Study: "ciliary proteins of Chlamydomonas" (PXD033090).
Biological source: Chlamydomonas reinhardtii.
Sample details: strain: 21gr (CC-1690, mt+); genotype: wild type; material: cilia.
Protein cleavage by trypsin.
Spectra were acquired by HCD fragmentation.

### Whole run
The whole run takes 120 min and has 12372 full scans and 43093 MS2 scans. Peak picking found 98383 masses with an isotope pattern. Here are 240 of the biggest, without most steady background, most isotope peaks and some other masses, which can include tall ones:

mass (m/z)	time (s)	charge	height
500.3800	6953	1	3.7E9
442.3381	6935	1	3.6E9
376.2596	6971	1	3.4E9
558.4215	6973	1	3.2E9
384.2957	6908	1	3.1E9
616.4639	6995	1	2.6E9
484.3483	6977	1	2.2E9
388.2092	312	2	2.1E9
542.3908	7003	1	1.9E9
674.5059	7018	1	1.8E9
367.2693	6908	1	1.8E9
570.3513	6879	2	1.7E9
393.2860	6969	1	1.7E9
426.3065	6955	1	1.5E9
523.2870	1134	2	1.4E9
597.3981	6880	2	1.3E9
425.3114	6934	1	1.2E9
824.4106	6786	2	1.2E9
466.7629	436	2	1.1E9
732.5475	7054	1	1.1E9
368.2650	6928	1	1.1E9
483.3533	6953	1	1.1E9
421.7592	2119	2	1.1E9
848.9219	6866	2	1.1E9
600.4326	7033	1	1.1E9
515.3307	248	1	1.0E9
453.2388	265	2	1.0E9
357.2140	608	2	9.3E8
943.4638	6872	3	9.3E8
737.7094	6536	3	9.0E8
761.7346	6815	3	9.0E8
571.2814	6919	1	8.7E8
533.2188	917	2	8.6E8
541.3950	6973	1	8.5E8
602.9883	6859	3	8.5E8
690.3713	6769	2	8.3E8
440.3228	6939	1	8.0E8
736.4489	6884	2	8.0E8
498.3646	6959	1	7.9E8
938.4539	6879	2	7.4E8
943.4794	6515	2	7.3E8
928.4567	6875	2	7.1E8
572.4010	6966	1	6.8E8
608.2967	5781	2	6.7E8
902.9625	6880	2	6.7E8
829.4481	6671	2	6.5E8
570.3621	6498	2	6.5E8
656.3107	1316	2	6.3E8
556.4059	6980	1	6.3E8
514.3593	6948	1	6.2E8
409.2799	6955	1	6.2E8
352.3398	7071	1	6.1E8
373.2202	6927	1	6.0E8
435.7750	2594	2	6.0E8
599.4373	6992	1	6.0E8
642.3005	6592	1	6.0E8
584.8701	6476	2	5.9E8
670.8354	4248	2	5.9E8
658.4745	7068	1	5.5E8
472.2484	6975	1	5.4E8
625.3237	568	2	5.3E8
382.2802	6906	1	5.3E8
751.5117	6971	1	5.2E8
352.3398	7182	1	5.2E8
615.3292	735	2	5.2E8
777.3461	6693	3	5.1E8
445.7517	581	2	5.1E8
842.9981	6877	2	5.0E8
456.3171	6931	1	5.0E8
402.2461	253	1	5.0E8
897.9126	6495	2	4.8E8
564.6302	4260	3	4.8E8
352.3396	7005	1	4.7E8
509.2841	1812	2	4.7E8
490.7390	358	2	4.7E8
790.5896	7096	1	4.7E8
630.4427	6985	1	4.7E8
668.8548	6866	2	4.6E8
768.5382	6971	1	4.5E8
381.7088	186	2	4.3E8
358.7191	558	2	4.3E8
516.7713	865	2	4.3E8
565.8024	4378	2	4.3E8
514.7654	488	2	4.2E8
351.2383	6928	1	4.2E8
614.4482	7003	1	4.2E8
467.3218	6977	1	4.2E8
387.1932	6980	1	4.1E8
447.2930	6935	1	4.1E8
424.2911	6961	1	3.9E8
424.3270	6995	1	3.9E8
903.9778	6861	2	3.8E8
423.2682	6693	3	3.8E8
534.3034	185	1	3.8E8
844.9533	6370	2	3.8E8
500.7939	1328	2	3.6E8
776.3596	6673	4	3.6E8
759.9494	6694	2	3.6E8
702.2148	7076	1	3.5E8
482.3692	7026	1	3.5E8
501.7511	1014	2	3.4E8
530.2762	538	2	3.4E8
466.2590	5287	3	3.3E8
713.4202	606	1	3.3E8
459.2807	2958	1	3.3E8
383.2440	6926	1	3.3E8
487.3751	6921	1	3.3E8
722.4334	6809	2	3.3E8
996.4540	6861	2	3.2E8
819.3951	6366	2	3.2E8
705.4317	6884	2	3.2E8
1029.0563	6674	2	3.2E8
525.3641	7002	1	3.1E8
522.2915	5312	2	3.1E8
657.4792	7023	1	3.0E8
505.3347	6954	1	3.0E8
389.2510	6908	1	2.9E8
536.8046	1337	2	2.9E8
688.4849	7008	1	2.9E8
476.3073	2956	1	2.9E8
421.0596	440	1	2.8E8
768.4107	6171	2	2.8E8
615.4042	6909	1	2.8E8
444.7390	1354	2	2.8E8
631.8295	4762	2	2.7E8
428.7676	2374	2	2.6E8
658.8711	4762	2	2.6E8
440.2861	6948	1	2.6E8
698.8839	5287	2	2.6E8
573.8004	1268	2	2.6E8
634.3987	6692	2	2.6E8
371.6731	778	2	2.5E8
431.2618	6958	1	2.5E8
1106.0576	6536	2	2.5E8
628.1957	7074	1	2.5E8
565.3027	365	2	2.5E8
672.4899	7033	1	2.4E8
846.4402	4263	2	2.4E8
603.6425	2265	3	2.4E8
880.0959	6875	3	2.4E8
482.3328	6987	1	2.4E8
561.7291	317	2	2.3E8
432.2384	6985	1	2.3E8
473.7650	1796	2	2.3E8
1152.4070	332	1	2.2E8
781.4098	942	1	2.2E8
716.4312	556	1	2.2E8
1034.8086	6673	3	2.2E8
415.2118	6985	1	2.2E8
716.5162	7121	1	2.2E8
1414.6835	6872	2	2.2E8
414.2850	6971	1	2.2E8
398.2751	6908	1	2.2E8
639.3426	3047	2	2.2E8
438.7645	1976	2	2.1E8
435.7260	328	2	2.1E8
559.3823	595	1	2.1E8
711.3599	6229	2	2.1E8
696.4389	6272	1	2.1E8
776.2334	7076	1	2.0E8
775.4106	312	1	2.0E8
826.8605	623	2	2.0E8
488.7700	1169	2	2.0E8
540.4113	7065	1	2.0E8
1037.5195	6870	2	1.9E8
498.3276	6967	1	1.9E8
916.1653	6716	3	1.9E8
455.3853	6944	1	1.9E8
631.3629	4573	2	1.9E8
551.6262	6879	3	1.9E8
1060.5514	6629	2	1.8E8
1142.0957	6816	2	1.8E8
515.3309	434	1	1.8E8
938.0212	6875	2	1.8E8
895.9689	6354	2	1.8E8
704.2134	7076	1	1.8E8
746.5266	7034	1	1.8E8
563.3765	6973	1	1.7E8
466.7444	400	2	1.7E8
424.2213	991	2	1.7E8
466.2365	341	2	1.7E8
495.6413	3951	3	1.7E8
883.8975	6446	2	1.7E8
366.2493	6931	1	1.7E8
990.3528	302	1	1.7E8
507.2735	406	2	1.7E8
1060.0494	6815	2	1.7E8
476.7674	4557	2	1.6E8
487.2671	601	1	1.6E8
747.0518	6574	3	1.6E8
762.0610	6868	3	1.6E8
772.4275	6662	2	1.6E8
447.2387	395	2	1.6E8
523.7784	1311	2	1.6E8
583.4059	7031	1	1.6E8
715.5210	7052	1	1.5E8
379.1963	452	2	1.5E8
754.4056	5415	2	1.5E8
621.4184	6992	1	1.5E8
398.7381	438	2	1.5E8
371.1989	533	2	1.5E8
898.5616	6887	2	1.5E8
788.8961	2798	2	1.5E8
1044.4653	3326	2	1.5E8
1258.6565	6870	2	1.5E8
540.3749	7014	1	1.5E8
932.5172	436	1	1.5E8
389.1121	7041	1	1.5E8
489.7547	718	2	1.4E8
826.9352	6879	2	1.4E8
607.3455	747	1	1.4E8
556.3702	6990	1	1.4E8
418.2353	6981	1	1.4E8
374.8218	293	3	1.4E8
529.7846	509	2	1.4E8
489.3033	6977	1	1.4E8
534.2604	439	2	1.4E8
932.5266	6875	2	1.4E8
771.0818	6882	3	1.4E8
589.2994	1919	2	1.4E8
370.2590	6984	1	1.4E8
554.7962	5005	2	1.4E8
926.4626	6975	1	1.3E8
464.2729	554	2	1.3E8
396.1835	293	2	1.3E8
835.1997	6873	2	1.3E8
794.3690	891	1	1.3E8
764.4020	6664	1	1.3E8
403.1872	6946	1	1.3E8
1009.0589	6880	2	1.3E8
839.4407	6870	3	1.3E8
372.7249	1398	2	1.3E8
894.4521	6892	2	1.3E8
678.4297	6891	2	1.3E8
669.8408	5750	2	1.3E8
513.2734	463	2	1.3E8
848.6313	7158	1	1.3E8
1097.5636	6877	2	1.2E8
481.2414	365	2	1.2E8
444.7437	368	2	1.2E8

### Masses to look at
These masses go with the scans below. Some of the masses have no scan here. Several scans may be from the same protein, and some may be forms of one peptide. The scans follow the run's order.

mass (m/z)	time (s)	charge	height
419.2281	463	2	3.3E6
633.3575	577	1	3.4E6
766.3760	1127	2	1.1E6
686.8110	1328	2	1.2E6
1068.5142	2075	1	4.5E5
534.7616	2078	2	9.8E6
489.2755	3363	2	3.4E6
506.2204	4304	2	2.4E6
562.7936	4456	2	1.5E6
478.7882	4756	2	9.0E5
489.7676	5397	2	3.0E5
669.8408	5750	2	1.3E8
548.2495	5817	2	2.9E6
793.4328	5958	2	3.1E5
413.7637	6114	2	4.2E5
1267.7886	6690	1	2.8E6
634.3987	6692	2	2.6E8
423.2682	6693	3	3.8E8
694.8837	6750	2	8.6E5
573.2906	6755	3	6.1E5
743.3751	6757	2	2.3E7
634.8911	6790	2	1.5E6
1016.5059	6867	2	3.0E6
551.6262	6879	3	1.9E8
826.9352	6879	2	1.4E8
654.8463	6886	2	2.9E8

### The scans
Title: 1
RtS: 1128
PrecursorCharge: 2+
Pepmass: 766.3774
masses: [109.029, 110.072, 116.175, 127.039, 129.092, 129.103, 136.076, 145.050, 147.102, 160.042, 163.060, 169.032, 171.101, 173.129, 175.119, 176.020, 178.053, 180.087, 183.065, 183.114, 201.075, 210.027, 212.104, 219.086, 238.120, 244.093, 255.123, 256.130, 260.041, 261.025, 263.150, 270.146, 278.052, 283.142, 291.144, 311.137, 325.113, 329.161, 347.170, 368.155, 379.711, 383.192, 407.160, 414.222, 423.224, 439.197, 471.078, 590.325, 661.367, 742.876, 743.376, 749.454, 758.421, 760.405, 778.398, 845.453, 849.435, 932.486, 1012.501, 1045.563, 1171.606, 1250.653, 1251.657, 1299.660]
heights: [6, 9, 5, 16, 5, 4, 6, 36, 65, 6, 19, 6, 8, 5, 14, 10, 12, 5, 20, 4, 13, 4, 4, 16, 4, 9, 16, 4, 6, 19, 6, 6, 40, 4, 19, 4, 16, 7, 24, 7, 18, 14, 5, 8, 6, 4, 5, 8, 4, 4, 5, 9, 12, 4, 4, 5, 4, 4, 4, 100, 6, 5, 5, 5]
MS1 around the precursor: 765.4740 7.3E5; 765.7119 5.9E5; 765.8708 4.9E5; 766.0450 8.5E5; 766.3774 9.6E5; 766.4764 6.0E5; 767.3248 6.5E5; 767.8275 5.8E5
Annotation: none made
Best match: no reliable match

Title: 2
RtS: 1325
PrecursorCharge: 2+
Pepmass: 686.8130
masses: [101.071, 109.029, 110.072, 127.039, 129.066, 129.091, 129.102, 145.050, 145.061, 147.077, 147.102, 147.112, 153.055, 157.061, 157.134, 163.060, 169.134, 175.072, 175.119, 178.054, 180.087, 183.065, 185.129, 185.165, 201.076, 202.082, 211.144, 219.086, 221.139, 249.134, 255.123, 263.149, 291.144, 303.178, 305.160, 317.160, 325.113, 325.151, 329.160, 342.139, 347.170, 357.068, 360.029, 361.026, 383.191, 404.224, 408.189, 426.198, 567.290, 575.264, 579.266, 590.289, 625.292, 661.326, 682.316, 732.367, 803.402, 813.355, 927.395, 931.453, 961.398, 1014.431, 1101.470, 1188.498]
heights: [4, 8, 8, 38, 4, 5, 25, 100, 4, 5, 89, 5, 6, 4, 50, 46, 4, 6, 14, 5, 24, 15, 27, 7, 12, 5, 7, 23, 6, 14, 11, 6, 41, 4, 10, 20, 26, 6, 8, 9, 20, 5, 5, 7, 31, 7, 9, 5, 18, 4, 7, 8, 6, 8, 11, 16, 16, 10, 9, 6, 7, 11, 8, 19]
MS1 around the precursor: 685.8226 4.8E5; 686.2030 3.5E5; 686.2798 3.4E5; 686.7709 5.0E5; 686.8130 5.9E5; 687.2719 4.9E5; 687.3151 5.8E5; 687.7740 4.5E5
Annotation: Imm-Q 101.071 | a2 157.134 | y1 175.119 | b2 185.129 | y2 303.178 | y3 404.224 | y4 567.290 | y5 682.316 | y6 813.355 | y7 927.395 | y8 1014.431 | y9 1101.470 | y10 1188.498
Best match: ALSSSNMDYTQR
Confidence in the match: very strong, 99%
Protein: Ion transport domain-containing protein (CHLRE_16g655950v5, A0A2K3CT75)
Probable co-eluting peptide: QAAATQAAASEGAAR (2+, m/z 687.34): y6 590.289 | y7 661.326 | y8 732.367 | y9 803.402

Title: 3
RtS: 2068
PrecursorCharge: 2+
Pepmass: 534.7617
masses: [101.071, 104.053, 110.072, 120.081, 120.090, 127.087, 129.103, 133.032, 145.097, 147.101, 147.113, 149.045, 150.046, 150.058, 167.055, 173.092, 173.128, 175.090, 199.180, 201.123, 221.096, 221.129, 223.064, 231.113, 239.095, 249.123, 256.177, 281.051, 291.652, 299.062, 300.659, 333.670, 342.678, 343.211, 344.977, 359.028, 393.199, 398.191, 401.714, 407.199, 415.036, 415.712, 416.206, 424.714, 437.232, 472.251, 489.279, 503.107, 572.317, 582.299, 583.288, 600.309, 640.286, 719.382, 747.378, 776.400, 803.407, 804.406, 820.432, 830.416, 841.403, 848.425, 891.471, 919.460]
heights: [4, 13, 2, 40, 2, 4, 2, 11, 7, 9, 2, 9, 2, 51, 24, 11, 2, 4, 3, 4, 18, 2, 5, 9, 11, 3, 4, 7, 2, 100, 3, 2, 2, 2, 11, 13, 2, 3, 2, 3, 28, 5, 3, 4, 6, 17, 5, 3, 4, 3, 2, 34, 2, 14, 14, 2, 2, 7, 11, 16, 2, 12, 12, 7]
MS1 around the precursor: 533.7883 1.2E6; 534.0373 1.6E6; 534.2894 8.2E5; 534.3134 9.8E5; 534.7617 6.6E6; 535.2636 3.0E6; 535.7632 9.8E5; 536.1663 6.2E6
Annotation: Imm-Q 101.071 | Imm-M 104.053 | Imm-F 120.081 | y1 150.058 | y2 221.096 | b2 256.177 | b5-H2O++ 291.652 | b5++ 300.659 | b3 343.211 | b7-H2O++ 415.712 | b7-NH3++ 416.206 | b7++ 424.714 | b4 472.251 | a5 572.317 | b5-H2O 582.299 | b5-NH3 583.288 | b5 600.309 | a6 719.382 | b6 747.378 | a7 820.432 | b7-H2O 830.416 | b7 848.425 | a8 891.471 | b8 919.460
Best match: RVSEQFTAM
Confidence in the match: very strong, 99%
Protein: Tubulin beta-1/beta-2 chain (TUBB1, P04690)

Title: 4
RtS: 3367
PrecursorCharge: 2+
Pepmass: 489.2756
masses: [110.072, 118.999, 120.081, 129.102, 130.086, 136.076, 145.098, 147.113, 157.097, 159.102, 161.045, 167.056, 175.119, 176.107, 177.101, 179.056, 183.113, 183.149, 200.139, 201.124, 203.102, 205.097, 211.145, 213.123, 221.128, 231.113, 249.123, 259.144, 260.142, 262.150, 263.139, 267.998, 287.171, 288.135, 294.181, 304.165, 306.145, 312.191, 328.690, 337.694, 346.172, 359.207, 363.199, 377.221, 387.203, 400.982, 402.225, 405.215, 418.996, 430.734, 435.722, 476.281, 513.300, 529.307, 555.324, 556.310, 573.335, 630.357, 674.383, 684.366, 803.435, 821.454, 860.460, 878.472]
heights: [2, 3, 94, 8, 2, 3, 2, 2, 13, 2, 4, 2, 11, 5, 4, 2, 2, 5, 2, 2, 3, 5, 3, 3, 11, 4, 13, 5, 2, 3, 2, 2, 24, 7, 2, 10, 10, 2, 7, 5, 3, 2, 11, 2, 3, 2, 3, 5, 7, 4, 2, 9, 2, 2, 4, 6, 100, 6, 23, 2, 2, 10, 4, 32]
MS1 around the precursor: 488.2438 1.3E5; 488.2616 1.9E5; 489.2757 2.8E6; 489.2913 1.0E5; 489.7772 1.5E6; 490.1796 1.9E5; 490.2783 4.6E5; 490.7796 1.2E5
Annotation: Imm-F 120.081 | a2 129.102 | b2 157.097 | y1 175.119 | internal GF-CO 177.101 | internal PL-CO 183.149 | internal GF 205.097 | internal PL 211.145 | internal FT-CO 221.128 | internal FT-H2O 231.113 | internal FT 249.123 | y2 262.150 | y5++ 287.171 | internal GFT-H2O 288.135 | internal TPL-H2O 294.181 | b3 304.165 | internal GFT 306.145 | internal TPL 312.191 | y6-H2O++ 328.690 | y6++ 337.694 | y3-NH3 346.172 | y3 363.199 | a4 377.221 | b4-H2O 387.203 | y7-H2O++ 402.225 | b4 405.215 | y8-H2O++ 430.734 | y4 476.281 | y5-H2O 555.324 | y5-NH3 556.310 | y5 573.335 | y6 674.383 | b8 803.435 | y7 821.454 | y8-H2O 860.460 | y8 878.472
Best match: VGFTPLTSR
Confidence in the match: very strong, 99%
Protein: Tubulin beta-1/beta-2 chain (TUBB1, P04690)

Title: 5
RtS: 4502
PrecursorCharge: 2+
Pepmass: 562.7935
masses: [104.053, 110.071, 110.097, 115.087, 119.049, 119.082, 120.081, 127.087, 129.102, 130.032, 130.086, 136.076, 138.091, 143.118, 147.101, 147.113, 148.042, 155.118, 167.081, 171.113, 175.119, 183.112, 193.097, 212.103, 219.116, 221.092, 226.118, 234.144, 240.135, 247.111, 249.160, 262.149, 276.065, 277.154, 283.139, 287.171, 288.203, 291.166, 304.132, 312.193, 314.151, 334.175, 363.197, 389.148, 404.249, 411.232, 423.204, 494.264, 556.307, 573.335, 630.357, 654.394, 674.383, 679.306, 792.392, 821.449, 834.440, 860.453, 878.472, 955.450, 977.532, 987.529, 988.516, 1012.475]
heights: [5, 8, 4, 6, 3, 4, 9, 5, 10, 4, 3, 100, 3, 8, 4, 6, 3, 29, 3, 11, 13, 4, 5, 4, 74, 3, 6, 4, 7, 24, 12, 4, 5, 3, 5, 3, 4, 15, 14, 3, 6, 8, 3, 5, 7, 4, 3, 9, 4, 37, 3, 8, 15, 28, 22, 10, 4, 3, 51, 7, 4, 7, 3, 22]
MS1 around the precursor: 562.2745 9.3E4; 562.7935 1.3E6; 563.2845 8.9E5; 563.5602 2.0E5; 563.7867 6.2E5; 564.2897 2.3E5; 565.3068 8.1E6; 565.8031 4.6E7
Compared with scan 4, this peptide measures about 147.04 Da heavier. Recurring here: that scan's y1, y2, y3, y5, y5++, y6, y7 and y8. Shifted by that mass: scan 4's b2 to 304.132 (b3 here).
Annotation: Imm-M 104.053 | Imm-F 120.081 | y1 175.119 | b2-CH4SO 183.112 | a2 219.116 | b3-CH4SO 240.135 | b2 247.111 | y2 262.149 | y5++ 287.171 | b3 304.132 | internal TPL 312.193 | y3 363.197 | y7++ 411.232 | y5-NH3 556.307 | y5 573.335 | y6 674.383 | y7 821.449 | y8-H2O 860.453 | y8 878.472 | y9 977.532
Best match: M[+15.9949]VGFTPLTSR
Confidence in the match: very strong, 99%
Protein: Tubulin beta-1/beta-2 chain (TUBB1, P04690)

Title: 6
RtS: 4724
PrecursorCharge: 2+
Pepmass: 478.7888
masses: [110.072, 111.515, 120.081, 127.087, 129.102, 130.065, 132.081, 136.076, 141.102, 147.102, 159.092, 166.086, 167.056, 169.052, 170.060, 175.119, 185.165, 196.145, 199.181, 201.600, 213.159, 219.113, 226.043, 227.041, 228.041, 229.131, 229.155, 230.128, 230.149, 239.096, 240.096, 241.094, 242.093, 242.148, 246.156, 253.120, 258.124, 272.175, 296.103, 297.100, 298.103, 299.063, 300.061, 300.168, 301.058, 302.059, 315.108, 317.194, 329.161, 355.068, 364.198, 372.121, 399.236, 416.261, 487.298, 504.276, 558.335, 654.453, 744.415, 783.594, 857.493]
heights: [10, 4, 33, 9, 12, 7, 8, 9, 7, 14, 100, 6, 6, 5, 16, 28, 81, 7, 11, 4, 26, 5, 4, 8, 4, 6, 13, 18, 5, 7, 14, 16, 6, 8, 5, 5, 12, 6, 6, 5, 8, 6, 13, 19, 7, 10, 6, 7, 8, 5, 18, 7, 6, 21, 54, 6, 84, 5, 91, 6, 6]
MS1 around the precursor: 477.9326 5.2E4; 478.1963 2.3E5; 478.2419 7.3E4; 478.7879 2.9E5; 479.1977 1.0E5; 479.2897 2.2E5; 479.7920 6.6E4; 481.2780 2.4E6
Annotation: Imm-W 159.092 | y1 175.119 | a2 185.165 | b2 213.159 | y2-NH3 229.131 | internal WA-CO 230.128 | internal AAV 242.148 | y2 246.156 | internal WA 258.124 | y3-NH3 300.168 | y3 317.194 | internal WAA 329.161 | y7-NH3++ 364.198 | b3 399.236 | y4 416.261 | y5 487.298 | y6 558.335 | y7 744.415 | y8 857.493
Best match: VLWAAVAAR
Confidence in the match: very strong, 99%
Protein: Ion transport domain-containing protein (CHLRE_16g655950v5, A0A2K3CT75)

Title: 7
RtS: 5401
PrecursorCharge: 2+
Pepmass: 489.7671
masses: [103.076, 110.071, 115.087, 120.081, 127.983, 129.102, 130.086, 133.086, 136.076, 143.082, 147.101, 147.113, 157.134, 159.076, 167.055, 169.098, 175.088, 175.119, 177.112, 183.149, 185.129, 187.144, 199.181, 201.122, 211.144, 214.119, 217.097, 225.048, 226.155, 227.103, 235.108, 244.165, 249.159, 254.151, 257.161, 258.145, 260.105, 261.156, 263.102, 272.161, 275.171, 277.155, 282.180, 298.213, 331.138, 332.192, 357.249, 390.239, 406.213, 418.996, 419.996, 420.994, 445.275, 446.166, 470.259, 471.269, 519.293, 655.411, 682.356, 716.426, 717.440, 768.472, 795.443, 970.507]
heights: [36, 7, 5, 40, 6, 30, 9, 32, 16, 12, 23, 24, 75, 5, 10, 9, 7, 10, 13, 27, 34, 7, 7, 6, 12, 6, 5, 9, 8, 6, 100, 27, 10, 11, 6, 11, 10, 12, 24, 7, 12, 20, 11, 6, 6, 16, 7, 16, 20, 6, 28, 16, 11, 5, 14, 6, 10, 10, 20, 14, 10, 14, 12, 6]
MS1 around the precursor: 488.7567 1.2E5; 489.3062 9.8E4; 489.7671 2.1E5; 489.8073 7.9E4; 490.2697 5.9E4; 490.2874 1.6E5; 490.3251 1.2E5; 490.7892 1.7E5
Annotation: Imm-F 120.081 | y1-H2O 129.102 | y1-NH3 130.086 | y1 147.113 | a2 235.108 | internal ASL-H2O 254.151 | y2 261.156 | b2 263.102 | internal ASL 272.161 | y3 332.192 | y4 445.275 | y7 716.426
Best match: DFASLIANK
Confidence in the match: very strong, 99%
Protein: Ion transport domain-containing protein (CHLRE_16g655950v5, A0A2K3CT75)
Probable co-eluting peptide: ALLYLMQK (2+, m/z 490.29): b2 185.129 | y2 275.171 | b3 298.213 | y3 406.213 | y4 519.293 | y5 682.356 | y6 795.443

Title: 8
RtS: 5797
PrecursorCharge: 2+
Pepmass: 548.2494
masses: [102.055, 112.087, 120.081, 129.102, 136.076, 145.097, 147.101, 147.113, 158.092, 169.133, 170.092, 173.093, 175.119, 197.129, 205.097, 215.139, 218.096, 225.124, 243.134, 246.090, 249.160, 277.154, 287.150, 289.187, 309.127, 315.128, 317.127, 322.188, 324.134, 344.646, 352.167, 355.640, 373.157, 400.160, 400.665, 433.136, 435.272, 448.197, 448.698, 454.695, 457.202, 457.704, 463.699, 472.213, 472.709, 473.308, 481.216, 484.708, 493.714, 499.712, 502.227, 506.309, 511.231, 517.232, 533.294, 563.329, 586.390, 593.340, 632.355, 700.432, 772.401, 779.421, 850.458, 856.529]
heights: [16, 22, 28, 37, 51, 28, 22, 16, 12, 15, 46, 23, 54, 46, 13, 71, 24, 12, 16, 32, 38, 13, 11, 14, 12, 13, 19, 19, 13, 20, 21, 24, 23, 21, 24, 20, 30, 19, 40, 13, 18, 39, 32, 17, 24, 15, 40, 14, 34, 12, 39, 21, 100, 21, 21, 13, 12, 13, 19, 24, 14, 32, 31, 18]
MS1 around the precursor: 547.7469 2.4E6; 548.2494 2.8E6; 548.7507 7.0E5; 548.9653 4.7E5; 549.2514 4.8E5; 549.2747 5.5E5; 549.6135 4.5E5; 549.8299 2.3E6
Annotation: none made
Best match: unassigned

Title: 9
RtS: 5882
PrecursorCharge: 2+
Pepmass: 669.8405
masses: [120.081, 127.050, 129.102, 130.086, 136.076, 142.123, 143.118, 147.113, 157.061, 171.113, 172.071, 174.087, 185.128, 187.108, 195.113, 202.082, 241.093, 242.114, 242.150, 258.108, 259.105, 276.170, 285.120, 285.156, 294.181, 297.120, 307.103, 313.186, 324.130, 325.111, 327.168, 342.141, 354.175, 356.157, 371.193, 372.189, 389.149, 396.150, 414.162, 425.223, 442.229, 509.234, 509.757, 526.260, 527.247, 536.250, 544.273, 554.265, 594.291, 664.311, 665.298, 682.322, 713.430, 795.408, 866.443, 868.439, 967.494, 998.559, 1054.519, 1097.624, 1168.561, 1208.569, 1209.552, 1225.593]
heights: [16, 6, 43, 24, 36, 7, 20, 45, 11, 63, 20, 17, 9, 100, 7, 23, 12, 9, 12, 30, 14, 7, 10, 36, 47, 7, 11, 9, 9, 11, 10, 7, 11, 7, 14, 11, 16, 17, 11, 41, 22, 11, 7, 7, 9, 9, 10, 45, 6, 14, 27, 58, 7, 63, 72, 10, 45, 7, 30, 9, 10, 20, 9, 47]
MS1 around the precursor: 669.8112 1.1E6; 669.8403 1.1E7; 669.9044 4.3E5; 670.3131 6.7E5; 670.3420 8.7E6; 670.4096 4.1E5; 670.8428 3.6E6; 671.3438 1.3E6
Annotation: Imm-F 120.081 | y1-H2O 129.102 | y1-NH3 130.086 | a2 143.118 | y1 147.113 | b2 171.113 | internal GN 172.071 | internal NS-CO 174.087 | internal AI 185.128 | internal NS 202.082 | internal GNS-H2O 241.093 | internal IQ 242.150 | internal QE 258.108 | internal GNS 259.105 | y2-H2O 276.170 | b3 285.156 | y2 294.181 | internal AIQ 313.186 | b4-H2O 354.175 | internal IQE 371.193 | b4 372.189 | internal QEM 389.149 | y3 425.223 | internal AIQE 442.229 | b6-H2O 526.260 | b6-NH3 527.247 | y4-H2O 536.250 | b6 544.273 | y4 554.265 | y5-H2O 664.311 | y5-NH3 665.298 | y5 682.322 | y6 795.408 | y7 866.443 | y8 967.494 | y9 1054.519 | y10 1168.561 | y11-NH3 1208.569 | y11 1225.593
Best match: IGNSTAIQEMFK
Confidence in the match: very strong, 99%
Protein: Tubulin beta-1/beta-2 chain (TUBB1, P04690)

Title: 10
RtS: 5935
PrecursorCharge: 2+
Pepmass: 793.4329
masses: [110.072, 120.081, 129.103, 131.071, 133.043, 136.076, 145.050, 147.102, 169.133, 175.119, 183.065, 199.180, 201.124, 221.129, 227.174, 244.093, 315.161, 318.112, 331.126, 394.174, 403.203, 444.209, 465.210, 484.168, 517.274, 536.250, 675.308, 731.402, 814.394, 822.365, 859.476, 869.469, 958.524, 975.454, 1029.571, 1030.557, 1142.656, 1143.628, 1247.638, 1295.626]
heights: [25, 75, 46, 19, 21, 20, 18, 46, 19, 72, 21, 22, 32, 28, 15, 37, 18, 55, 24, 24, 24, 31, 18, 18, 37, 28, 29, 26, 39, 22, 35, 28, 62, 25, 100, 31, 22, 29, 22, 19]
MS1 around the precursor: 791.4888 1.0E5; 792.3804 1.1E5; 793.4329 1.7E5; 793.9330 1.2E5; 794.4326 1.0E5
Annotation: y1 175.119 | b2 201.124 | internal SNE 331.126 | b4 444.209 | y4 517.274 | y6 731.402 | y8 958.524 | y9 1029.571 | y10 1142.656
Best match: LSNELAVQTLNVER
Confidence in the match: very strong, 99%
Protein: Ion transport domain-containing protein (CHLRE_16g655950v5, A0A2K3CT75)

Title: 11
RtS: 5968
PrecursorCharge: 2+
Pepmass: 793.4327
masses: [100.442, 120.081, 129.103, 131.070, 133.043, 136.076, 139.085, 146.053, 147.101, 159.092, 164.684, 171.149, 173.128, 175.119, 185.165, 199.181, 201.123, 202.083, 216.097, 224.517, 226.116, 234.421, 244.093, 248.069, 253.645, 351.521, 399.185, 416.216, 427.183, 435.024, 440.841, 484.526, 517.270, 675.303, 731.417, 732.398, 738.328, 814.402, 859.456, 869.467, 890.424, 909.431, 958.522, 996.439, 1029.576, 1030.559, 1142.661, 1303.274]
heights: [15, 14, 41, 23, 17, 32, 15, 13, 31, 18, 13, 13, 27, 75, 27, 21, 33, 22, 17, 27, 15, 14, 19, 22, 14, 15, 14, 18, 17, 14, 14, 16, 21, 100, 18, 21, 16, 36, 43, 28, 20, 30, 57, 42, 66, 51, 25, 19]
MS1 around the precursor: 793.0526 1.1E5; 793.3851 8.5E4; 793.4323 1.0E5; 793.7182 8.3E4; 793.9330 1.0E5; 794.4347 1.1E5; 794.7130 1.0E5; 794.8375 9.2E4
Same precursor as scan 10. Shared peaks include scan 10's b2, y1, y4, y6, y8, y9 and y10.
Annotation: a2 173.128 | y1 175.119 | b2 201.123 | b4-NH3 427.183 | y4 517.270 | y6 731.417 | y7 859.456 | y8 958.522 | y9 1029.576 | y10 1142.661
Best match: LSNELAVQTLNVER
Confidence in the match: very strong, 99%
Protein: Ion transport domain-containing protein (CHLRE_16g655950v5, A0A2K3CT75)

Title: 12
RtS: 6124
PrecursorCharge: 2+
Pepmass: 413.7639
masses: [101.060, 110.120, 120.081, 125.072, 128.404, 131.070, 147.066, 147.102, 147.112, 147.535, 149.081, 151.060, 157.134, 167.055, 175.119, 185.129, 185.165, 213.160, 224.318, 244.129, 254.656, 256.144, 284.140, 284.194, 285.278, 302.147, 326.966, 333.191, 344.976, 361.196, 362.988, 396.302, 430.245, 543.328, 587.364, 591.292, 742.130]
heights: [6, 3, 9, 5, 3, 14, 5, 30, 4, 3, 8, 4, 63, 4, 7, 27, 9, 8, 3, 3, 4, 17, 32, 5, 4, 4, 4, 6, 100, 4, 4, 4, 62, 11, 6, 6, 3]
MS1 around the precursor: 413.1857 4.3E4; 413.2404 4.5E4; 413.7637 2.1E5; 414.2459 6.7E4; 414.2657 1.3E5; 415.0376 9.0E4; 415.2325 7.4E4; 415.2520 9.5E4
Annotation: y1 147.112 | a2 157.134 | b2 185.129 | b3 284.194 | y2 333.191 | y3 430.245 | y4 543.328
Best match: ALVIPWK
Confidence in the match: strong, 90%
Protein: Ion transport domain-containing protein (CHLRE_16g655950v5, A0A2K3CT75)

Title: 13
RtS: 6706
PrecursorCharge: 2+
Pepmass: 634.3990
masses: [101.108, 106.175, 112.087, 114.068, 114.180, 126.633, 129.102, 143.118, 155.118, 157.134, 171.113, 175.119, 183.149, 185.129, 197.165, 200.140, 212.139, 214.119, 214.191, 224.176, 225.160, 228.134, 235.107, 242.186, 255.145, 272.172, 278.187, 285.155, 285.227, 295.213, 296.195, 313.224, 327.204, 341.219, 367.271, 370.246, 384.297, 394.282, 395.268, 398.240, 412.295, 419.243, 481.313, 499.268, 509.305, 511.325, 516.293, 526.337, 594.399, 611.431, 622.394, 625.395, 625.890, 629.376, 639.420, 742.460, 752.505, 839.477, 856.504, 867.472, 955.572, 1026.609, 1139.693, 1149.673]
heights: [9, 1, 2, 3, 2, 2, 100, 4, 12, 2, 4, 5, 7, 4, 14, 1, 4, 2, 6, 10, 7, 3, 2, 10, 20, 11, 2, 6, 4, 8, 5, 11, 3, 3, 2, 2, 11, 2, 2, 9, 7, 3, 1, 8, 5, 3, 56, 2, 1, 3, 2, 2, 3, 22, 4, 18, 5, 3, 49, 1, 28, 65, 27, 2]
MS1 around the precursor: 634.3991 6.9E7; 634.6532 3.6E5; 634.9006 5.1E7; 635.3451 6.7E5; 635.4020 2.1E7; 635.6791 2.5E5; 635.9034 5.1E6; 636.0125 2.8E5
Annotation: a1 101.108 | Imm-R-NH3 112.087 | internal AV-CO 143.118 | internal LA-CO 157.134 | internal AV 171.113 | y1 175.119 | internal LA 185.129 | internal NL-CO 200.140 | internal VN 214.119 | a2 214.191 | b2-H2O 224.176 | b2-NH3 225.160 | internal NL 228.134 | b2 242.186 | y2-NH3 255.145 | y2 272.172 | internal AVN 285.155 | a3 285.227 | b3-H2O 295.213 | b3-NH3 296.195 | b3 313.224 | internal VNL 327.204 | internal NLI 341.219 | a4 384.297 | b4-H2O 394.282 | b4-NH3 395.268 | internal LAVN 398.240 | b4 412.295 | y3 419.243 | y4-NH3 499.268 | b5-NH3 509.305 | y4 516.293 | b5 526.337 | b6-NH3 622.394 | parent-H2O++ 625.395 | parent-NH3++ 625.890 | y5 629.376 | b6 639.420 | y6 742.460 | b7 752.505 | y7-NH3 839.477 | y7 856.504 | y8 955.572 | y9 1026.609 | y10 1139.693
Best match: KLAVNLIPFPR
Confidence in the match: very strong, 99%
Protein: Tubulin beta-1/beta-2 chain (TUBB1, P04690)

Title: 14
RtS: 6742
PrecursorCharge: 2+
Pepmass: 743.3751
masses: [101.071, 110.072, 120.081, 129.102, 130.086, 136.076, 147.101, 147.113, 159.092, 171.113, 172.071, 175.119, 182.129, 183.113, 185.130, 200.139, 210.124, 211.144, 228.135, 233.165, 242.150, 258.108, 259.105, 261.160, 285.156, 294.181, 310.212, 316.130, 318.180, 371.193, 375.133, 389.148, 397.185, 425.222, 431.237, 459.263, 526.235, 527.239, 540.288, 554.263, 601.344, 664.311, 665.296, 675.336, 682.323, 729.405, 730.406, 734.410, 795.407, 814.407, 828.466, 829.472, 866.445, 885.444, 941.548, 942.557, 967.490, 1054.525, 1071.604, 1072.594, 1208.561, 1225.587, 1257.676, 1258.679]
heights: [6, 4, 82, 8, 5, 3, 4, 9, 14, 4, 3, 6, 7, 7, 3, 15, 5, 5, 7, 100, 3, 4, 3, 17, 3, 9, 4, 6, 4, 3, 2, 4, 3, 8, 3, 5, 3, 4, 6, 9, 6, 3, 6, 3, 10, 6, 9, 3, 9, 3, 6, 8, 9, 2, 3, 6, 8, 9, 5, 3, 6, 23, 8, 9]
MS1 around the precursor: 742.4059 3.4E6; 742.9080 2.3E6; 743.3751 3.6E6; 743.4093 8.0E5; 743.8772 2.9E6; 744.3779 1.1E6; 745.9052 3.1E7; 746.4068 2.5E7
Against scan 9, the neutral mass is about 147.07 Da heavier. The peaks in common include scan 9's y3, y4, y5, y6, y7, y8, y9 and y11. Shifted by that mass: that scan's b2 to 318.180 (b3 here).
Annotation: Imm-Q 101.071 | Imm-F 120.081 | y1-H2O 129.102 | y1-NH3 130.086 | y1 147.113 | internal IG 171.113 | internal GN 172.071 | internal AI 185.130 | a2 233.165 | internal IQ 242.150 | internal QE 258.108 | internal GNS 259.105 | b2 261.160 | internal IGN 285.156 | y2 294.181 | b3 318.180 | internal IQE 371.193 | internal QEM 389.148 | y3 425.222 | y4 554.263 | y5-H2O 664.311 | y5-NH3 665.296 | y5 682.323 | y6 795.407 | y7 866.445 | y8 967.490 | y9 1054.525 | y11-NH3 1208.561 | y11 1225.587
Best match: FIGNSTAIQEMFK
Confidence in the match: very strong, 99%
Protein: Tubulin beta-1/beta-2 chain (TUBB1, P04690)

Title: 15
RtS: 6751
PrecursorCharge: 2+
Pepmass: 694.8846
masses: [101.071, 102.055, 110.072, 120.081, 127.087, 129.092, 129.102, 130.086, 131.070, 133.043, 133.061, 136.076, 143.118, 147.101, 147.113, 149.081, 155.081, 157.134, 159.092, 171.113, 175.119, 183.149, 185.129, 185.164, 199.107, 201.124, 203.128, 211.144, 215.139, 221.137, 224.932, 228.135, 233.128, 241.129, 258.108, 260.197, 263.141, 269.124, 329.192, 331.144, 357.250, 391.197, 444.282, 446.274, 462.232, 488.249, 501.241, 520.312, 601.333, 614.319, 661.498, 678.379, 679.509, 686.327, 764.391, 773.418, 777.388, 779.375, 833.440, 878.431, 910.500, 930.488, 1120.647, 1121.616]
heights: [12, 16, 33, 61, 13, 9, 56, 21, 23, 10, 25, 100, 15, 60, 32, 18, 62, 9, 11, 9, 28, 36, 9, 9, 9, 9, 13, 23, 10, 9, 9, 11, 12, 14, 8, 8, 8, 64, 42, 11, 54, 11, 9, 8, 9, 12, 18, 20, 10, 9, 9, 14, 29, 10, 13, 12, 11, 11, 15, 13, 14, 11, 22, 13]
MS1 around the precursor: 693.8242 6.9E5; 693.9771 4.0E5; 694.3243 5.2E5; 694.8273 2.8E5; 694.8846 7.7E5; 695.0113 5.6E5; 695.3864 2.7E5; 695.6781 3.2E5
Annotation: a2 127.087 | y1-H2O 129.102 | y1-NH3 130.086 | Imm-Y 136.076 | y1 147.113 | b2 155.081 | a3 241.129 | y2 260.197 | b3 269.124 | y3 357.250 | internal LYN 391.197 | b5-NH3 462.232 | internal NPLY 488.249 | y4 520.312 | internal PLYNI 601.333 | y7 910.500 | y9 1120.647
Best match: PGNPLYNIYPLK
Confidence in the match: very strong, 99%
Protein: Ion transport domain-containing protein (CHLRE_16g655950v5, A0A2K3CT75)

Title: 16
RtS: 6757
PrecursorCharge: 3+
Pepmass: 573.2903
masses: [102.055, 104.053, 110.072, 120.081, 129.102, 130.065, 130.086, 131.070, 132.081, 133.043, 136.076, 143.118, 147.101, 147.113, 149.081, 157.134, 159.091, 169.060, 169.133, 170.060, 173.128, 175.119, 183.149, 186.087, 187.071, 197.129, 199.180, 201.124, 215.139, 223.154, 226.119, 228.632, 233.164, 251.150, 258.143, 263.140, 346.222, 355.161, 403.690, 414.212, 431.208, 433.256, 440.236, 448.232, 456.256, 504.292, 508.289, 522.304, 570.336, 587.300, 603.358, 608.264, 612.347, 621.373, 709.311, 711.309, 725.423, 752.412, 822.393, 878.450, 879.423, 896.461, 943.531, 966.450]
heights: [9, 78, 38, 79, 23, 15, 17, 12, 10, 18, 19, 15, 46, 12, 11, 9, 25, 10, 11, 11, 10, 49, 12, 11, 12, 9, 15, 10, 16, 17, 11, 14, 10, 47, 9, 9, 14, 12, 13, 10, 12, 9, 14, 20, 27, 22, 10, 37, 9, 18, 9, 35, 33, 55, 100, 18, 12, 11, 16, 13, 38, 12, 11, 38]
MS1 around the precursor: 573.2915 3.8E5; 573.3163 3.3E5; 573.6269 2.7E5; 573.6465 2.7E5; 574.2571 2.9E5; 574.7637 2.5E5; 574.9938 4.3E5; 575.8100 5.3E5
Annotation: Imm-M 104.053 | Imm-H 110.072 | Imm-C(cam) 133.043 | internal IS-CO 173.128 | y1 175.119 | internal IT-H2O 197.129 | internal IS 201.124 | internal IT 215.139 | a2 223.154 | b2 251.150 | internal SAV 258.143 | b3-H2O 346.222 | y5++ 355.161 | y3-NH3 431.208 | b4-H2O 433.256 | y3 448.232 | b5-H2O 504.292 | b5 522.304 | b6-H2O 603.358 | y4 608.264 | b6 621.373 | y5 709.311 | b7 752.412 | y6 822.393 | b9-H2O 878.450 | y7 879.423 | b9 896.461 | y8 966.450
Best match: HLISAVMSGITC[+57.0215]C[+57.0215]LR
Confidence in the match: very strong, 99%
Protein: Tubulin beta-1/beta-2 chain (TUBB1, P04690)

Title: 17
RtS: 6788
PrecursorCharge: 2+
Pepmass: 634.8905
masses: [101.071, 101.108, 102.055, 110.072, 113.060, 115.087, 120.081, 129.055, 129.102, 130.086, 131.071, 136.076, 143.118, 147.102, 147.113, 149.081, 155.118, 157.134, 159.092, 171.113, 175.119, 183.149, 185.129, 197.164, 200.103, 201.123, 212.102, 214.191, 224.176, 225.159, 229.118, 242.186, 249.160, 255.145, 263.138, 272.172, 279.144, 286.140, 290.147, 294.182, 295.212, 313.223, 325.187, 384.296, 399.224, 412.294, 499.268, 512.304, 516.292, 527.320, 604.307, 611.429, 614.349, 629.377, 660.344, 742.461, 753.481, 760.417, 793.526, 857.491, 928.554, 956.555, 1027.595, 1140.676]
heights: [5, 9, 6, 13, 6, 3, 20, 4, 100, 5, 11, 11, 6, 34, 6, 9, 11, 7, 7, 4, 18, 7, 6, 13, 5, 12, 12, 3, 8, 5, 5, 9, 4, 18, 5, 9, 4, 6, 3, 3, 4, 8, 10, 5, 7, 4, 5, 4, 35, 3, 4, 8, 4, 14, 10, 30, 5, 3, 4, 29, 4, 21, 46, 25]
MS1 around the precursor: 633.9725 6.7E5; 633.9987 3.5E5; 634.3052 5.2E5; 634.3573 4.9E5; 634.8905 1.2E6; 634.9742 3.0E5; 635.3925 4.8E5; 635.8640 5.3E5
Against scan 13, this peptide measures about 0.98 Da heavier. The peaks in common include scan 13's b2, b3, b4, y1, y2, y4, y5 and y6. Shifted by that mass: that scan's b5 to 527.320, b7 to 753.481, y7 to 857.491, y8 to 956.555, y9 to 1027.595.
Annotation: a1 101.108 | Imm-F 120.081 | internal AV-CO 143.118 | internal LA-CO 157.134 | internal AV 171.113 | y1 175.119 | internal LA 185.129 | internal N[+0.9840]L-CO 201.123 | a2 214.191 | b2-H2O 224.176 | b2-NH3 225.159 | internal N[+0.9840]L 229.118 | b2 242.186 | y2-NH3 255.145 | y2 272.172 | internal AVN[+0.9840] 286.140 | b3-H2O 295.212 | b3 313.223 | a4 384.296 | internal LAVN[+0.9840] 399.224 | b4 412.294 | y4-NH3 499.268 | y4 516.292 | b5 527.320 | y5 629.377 | y6 742.461 | b7 753.481 | y7 857.491 | y8 956.555 | y9 1027.595 | y10 1140.676
Best match: KLAVN[+0.9840]LIPFPR
Confidence in the match: very strong, 99%
Protein: Tubulin beta-1/beta-2 chain (TUBB1, P04690)

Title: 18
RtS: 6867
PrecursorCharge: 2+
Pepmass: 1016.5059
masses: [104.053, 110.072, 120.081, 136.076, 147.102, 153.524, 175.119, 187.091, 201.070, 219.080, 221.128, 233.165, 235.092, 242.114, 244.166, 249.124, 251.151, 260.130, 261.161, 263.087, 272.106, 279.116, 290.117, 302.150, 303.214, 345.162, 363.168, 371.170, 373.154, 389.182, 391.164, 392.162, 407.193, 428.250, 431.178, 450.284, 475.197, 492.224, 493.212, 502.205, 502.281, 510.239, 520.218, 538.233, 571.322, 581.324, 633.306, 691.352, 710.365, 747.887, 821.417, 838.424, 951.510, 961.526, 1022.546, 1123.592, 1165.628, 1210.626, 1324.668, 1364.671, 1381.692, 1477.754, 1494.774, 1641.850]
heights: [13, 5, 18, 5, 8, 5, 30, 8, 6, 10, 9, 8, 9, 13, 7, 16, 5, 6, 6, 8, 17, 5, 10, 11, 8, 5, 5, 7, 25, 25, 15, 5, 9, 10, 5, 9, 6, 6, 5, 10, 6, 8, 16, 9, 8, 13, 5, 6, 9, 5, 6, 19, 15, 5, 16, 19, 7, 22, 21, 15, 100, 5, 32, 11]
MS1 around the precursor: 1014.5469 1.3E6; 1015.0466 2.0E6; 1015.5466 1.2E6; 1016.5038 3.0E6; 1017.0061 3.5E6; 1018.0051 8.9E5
Annotation: Imm-M 104.053 | Imm-F 120.081 | y1 175.119 | b2-H2O 201.070 | b2 219.080 | internal TF-CO 221.128 | internal FI-CO 233.165 | internal TF 249.124 | internal FI 261.161 | b3-H2O 272.106 | internal MF 279.116 | b3 290.117 | y2 303.214 | a4 363.168 | b4-H2O 373.154 | b4 391.164 | internal SATF 407.193 | y3 450.284 | a5 510.239 | b5-H2O 520.218 | b5 538.233 | y4 581.324 | b6-H2O 633.306 | y12++ 691.352 | y5 710.365 | y13++ 747.887 | y6 838.424 | y7 951.510 | y8 1022.546 | y9 1123.592 | y10 1210.626 | y11 1324.668 | y12-NH3 1364.671 | y12 1381.692 | y13-NH3 1477.754 | y13 1494.774 | y14 1641.850
Best match: MSATFIGNSTAIQEMFKR
Confidence in the match: very strong, 99%
Protein: Tubulin beta-1/beta-2 chain (TUBB1, P04690)

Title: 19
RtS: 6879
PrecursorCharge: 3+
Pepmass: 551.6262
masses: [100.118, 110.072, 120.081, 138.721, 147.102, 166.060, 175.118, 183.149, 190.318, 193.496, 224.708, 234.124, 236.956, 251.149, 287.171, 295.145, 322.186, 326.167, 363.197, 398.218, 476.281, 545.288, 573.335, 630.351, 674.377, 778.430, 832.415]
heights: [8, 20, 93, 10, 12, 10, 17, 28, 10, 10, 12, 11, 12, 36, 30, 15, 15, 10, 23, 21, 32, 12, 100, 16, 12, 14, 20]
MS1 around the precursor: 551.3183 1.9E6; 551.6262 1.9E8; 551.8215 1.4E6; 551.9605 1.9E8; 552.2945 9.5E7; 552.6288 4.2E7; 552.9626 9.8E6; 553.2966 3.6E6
Against scan 4, the neutral mass is about 675.32 Da heavier. Shared peaks include scan 4's y1, y3, y4, y5, y5++ and y6. Shifted by that mass: scan 4's b2 to 832.415 (b7 here).
Annotation: Imm-H 110.072 | Imm-F 120.081 | y1 175.118 | b2 251.149 | y5++ 287.171 | internal FF 295.145 | y3 363.197 | b3 398.218 | y4 476.281 | b4 545.288 | y5 573.335 | y6 674.377 | b7 832.415
Best match: LHFFMVGFTPLTSR
Confidence in the match: very strong, 99%
Protein: Tubulin beta-1/beta-2 chain (TUBB1, P04690)

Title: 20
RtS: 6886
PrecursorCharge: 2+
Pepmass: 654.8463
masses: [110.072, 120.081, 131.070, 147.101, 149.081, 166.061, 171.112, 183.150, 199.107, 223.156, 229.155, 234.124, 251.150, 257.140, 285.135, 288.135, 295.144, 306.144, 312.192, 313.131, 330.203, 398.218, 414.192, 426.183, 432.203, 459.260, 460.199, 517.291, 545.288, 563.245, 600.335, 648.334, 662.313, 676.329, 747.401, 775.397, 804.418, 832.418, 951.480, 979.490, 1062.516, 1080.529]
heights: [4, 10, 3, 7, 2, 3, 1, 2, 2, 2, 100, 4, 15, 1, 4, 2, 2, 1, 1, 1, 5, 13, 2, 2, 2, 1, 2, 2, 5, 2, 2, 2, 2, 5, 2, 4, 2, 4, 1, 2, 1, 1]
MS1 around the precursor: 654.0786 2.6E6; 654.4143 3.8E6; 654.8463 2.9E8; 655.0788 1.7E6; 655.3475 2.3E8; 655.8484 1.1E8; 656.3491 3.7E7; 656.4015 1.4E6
Relative to scan 19, this peptide measures about 344.18 Da lighter. Recurring here: that scan's b2, b3, b4 and b7. Shifted by that mass: that scan's y5 to 229.155 (y2 here), y6 to 330.203 (y3 here).
Annotation: Imm-H 110.072 | Imm-F 120.081 | internal TP-CO 171.112 | internal TP 199.107 | a2 223.156 | y2 229.155 | b2 251.150 | internal HF-CO 257.140 | internal HF 285.135 | internal GFT-H2O 288.135 | internal FF 295.144 | internal GFT 306.144 | y3-H2O 312.192 | y3 330.203 | b3 398.218 | internal FFM 426.183 | internal HFF 432.203 | y4-H2O 459.260 | a4 517.291 | b4 545.288 | internal HFFM 563.245 | a5 648.334 | b5 676.329 | a6 747.401 | b6 775.397 | a7 804.418 | b7 832.418 | b8 979.490 | b9-H2O 1062.516 | b9 1080.529
Best match: LHFFMVGFTPL
Confidence in the match: very strong, 99%
Protein: Tubulin beta-1/beta-2 chain (TUBB1, P04690)

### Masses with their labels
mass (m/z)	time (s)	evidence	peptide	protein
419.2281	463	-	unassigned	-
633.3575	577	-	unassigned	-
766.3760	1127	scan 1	unassigned	-
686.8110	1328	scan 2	ALSSSNMDYTQR	Ion transport domain-containing protein (A0A2K3CT75)
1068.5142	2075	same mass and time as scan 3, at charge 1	RVSEQFTAM	TUBB1
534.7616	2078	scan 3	RVSEQFTAM	TUBB1
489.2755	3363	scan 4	VGFTPLTSR	TUBB1
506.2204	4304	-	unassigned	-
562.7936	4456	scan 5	M[+15.9949]VGFTPLTSR	TUBB1
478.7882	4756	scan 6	VLWAAVAAR	Ion transport domain-containing protein (A0A2K3CT75)
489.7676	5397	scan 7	DFASLIANK	Ion transport domain-containing protein (A0A2K3CT75)
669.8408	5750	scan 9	IGNSTAIQEMFK	TUBB1
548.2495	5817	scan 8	unassigned	-
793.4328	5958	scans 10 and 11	LSNELAVQTLNVER	Ion transport domain-containing protein (A0A2K3CT75)
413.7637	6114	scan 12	ALVIPWK	Ion transport domain-containing protein (A0A2K3CT75)
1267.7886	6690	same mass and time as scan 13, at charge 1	KLAVNLIPFPR	TUBB1
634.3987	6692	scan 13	KLAVNLIPFPR	TUBB1
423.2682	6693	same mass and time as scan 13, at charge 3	KLAVNLIPFPR	TUBB1
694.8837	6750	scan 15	PGNPLYNIYPLK	Ion transport domain-containing protein (A0A2K3CT75)
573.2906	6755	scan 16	HLISAVMSGITC[+57.0215]C[+57.0215]LR	TUBB1
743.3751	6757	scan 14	FIGNSTAIQEMFK	TUBB1
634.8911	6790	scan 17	KLAVN[+0.9840]LIPFPR	TUBB1
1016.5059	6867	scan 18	MSATFIGNSTAIQEMFKR	TUBB1
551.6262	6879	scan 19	LHFFMVGFTPLTSR	TUBB1
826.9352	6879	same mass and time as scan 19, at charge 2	LHFFMVGFTPLTSR	TUBB1
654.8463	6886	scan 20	LHFFMVGFTPL	TUBB1

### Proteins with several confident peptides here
- Scans 2, 6, 7, 10, 11, 12 and 15: 6 peptides of Ion transport domain-containing protein (CHLRE_16g655950v5, A0A2K3CT75). These scans cover residues 302-313, 562-570, 681-703, 924-935 and 1079-1085 of its 1513 residues.
- Scans 3, 4, 5, 9, 13, 14, 16, 17, 18, 19 and 20: 10 peptides of Tubulin beta-1/beta-2 chain (TUBB1, P04690). These scans cover residues 227-241, 252-276 and 363-388 of its 443 residues.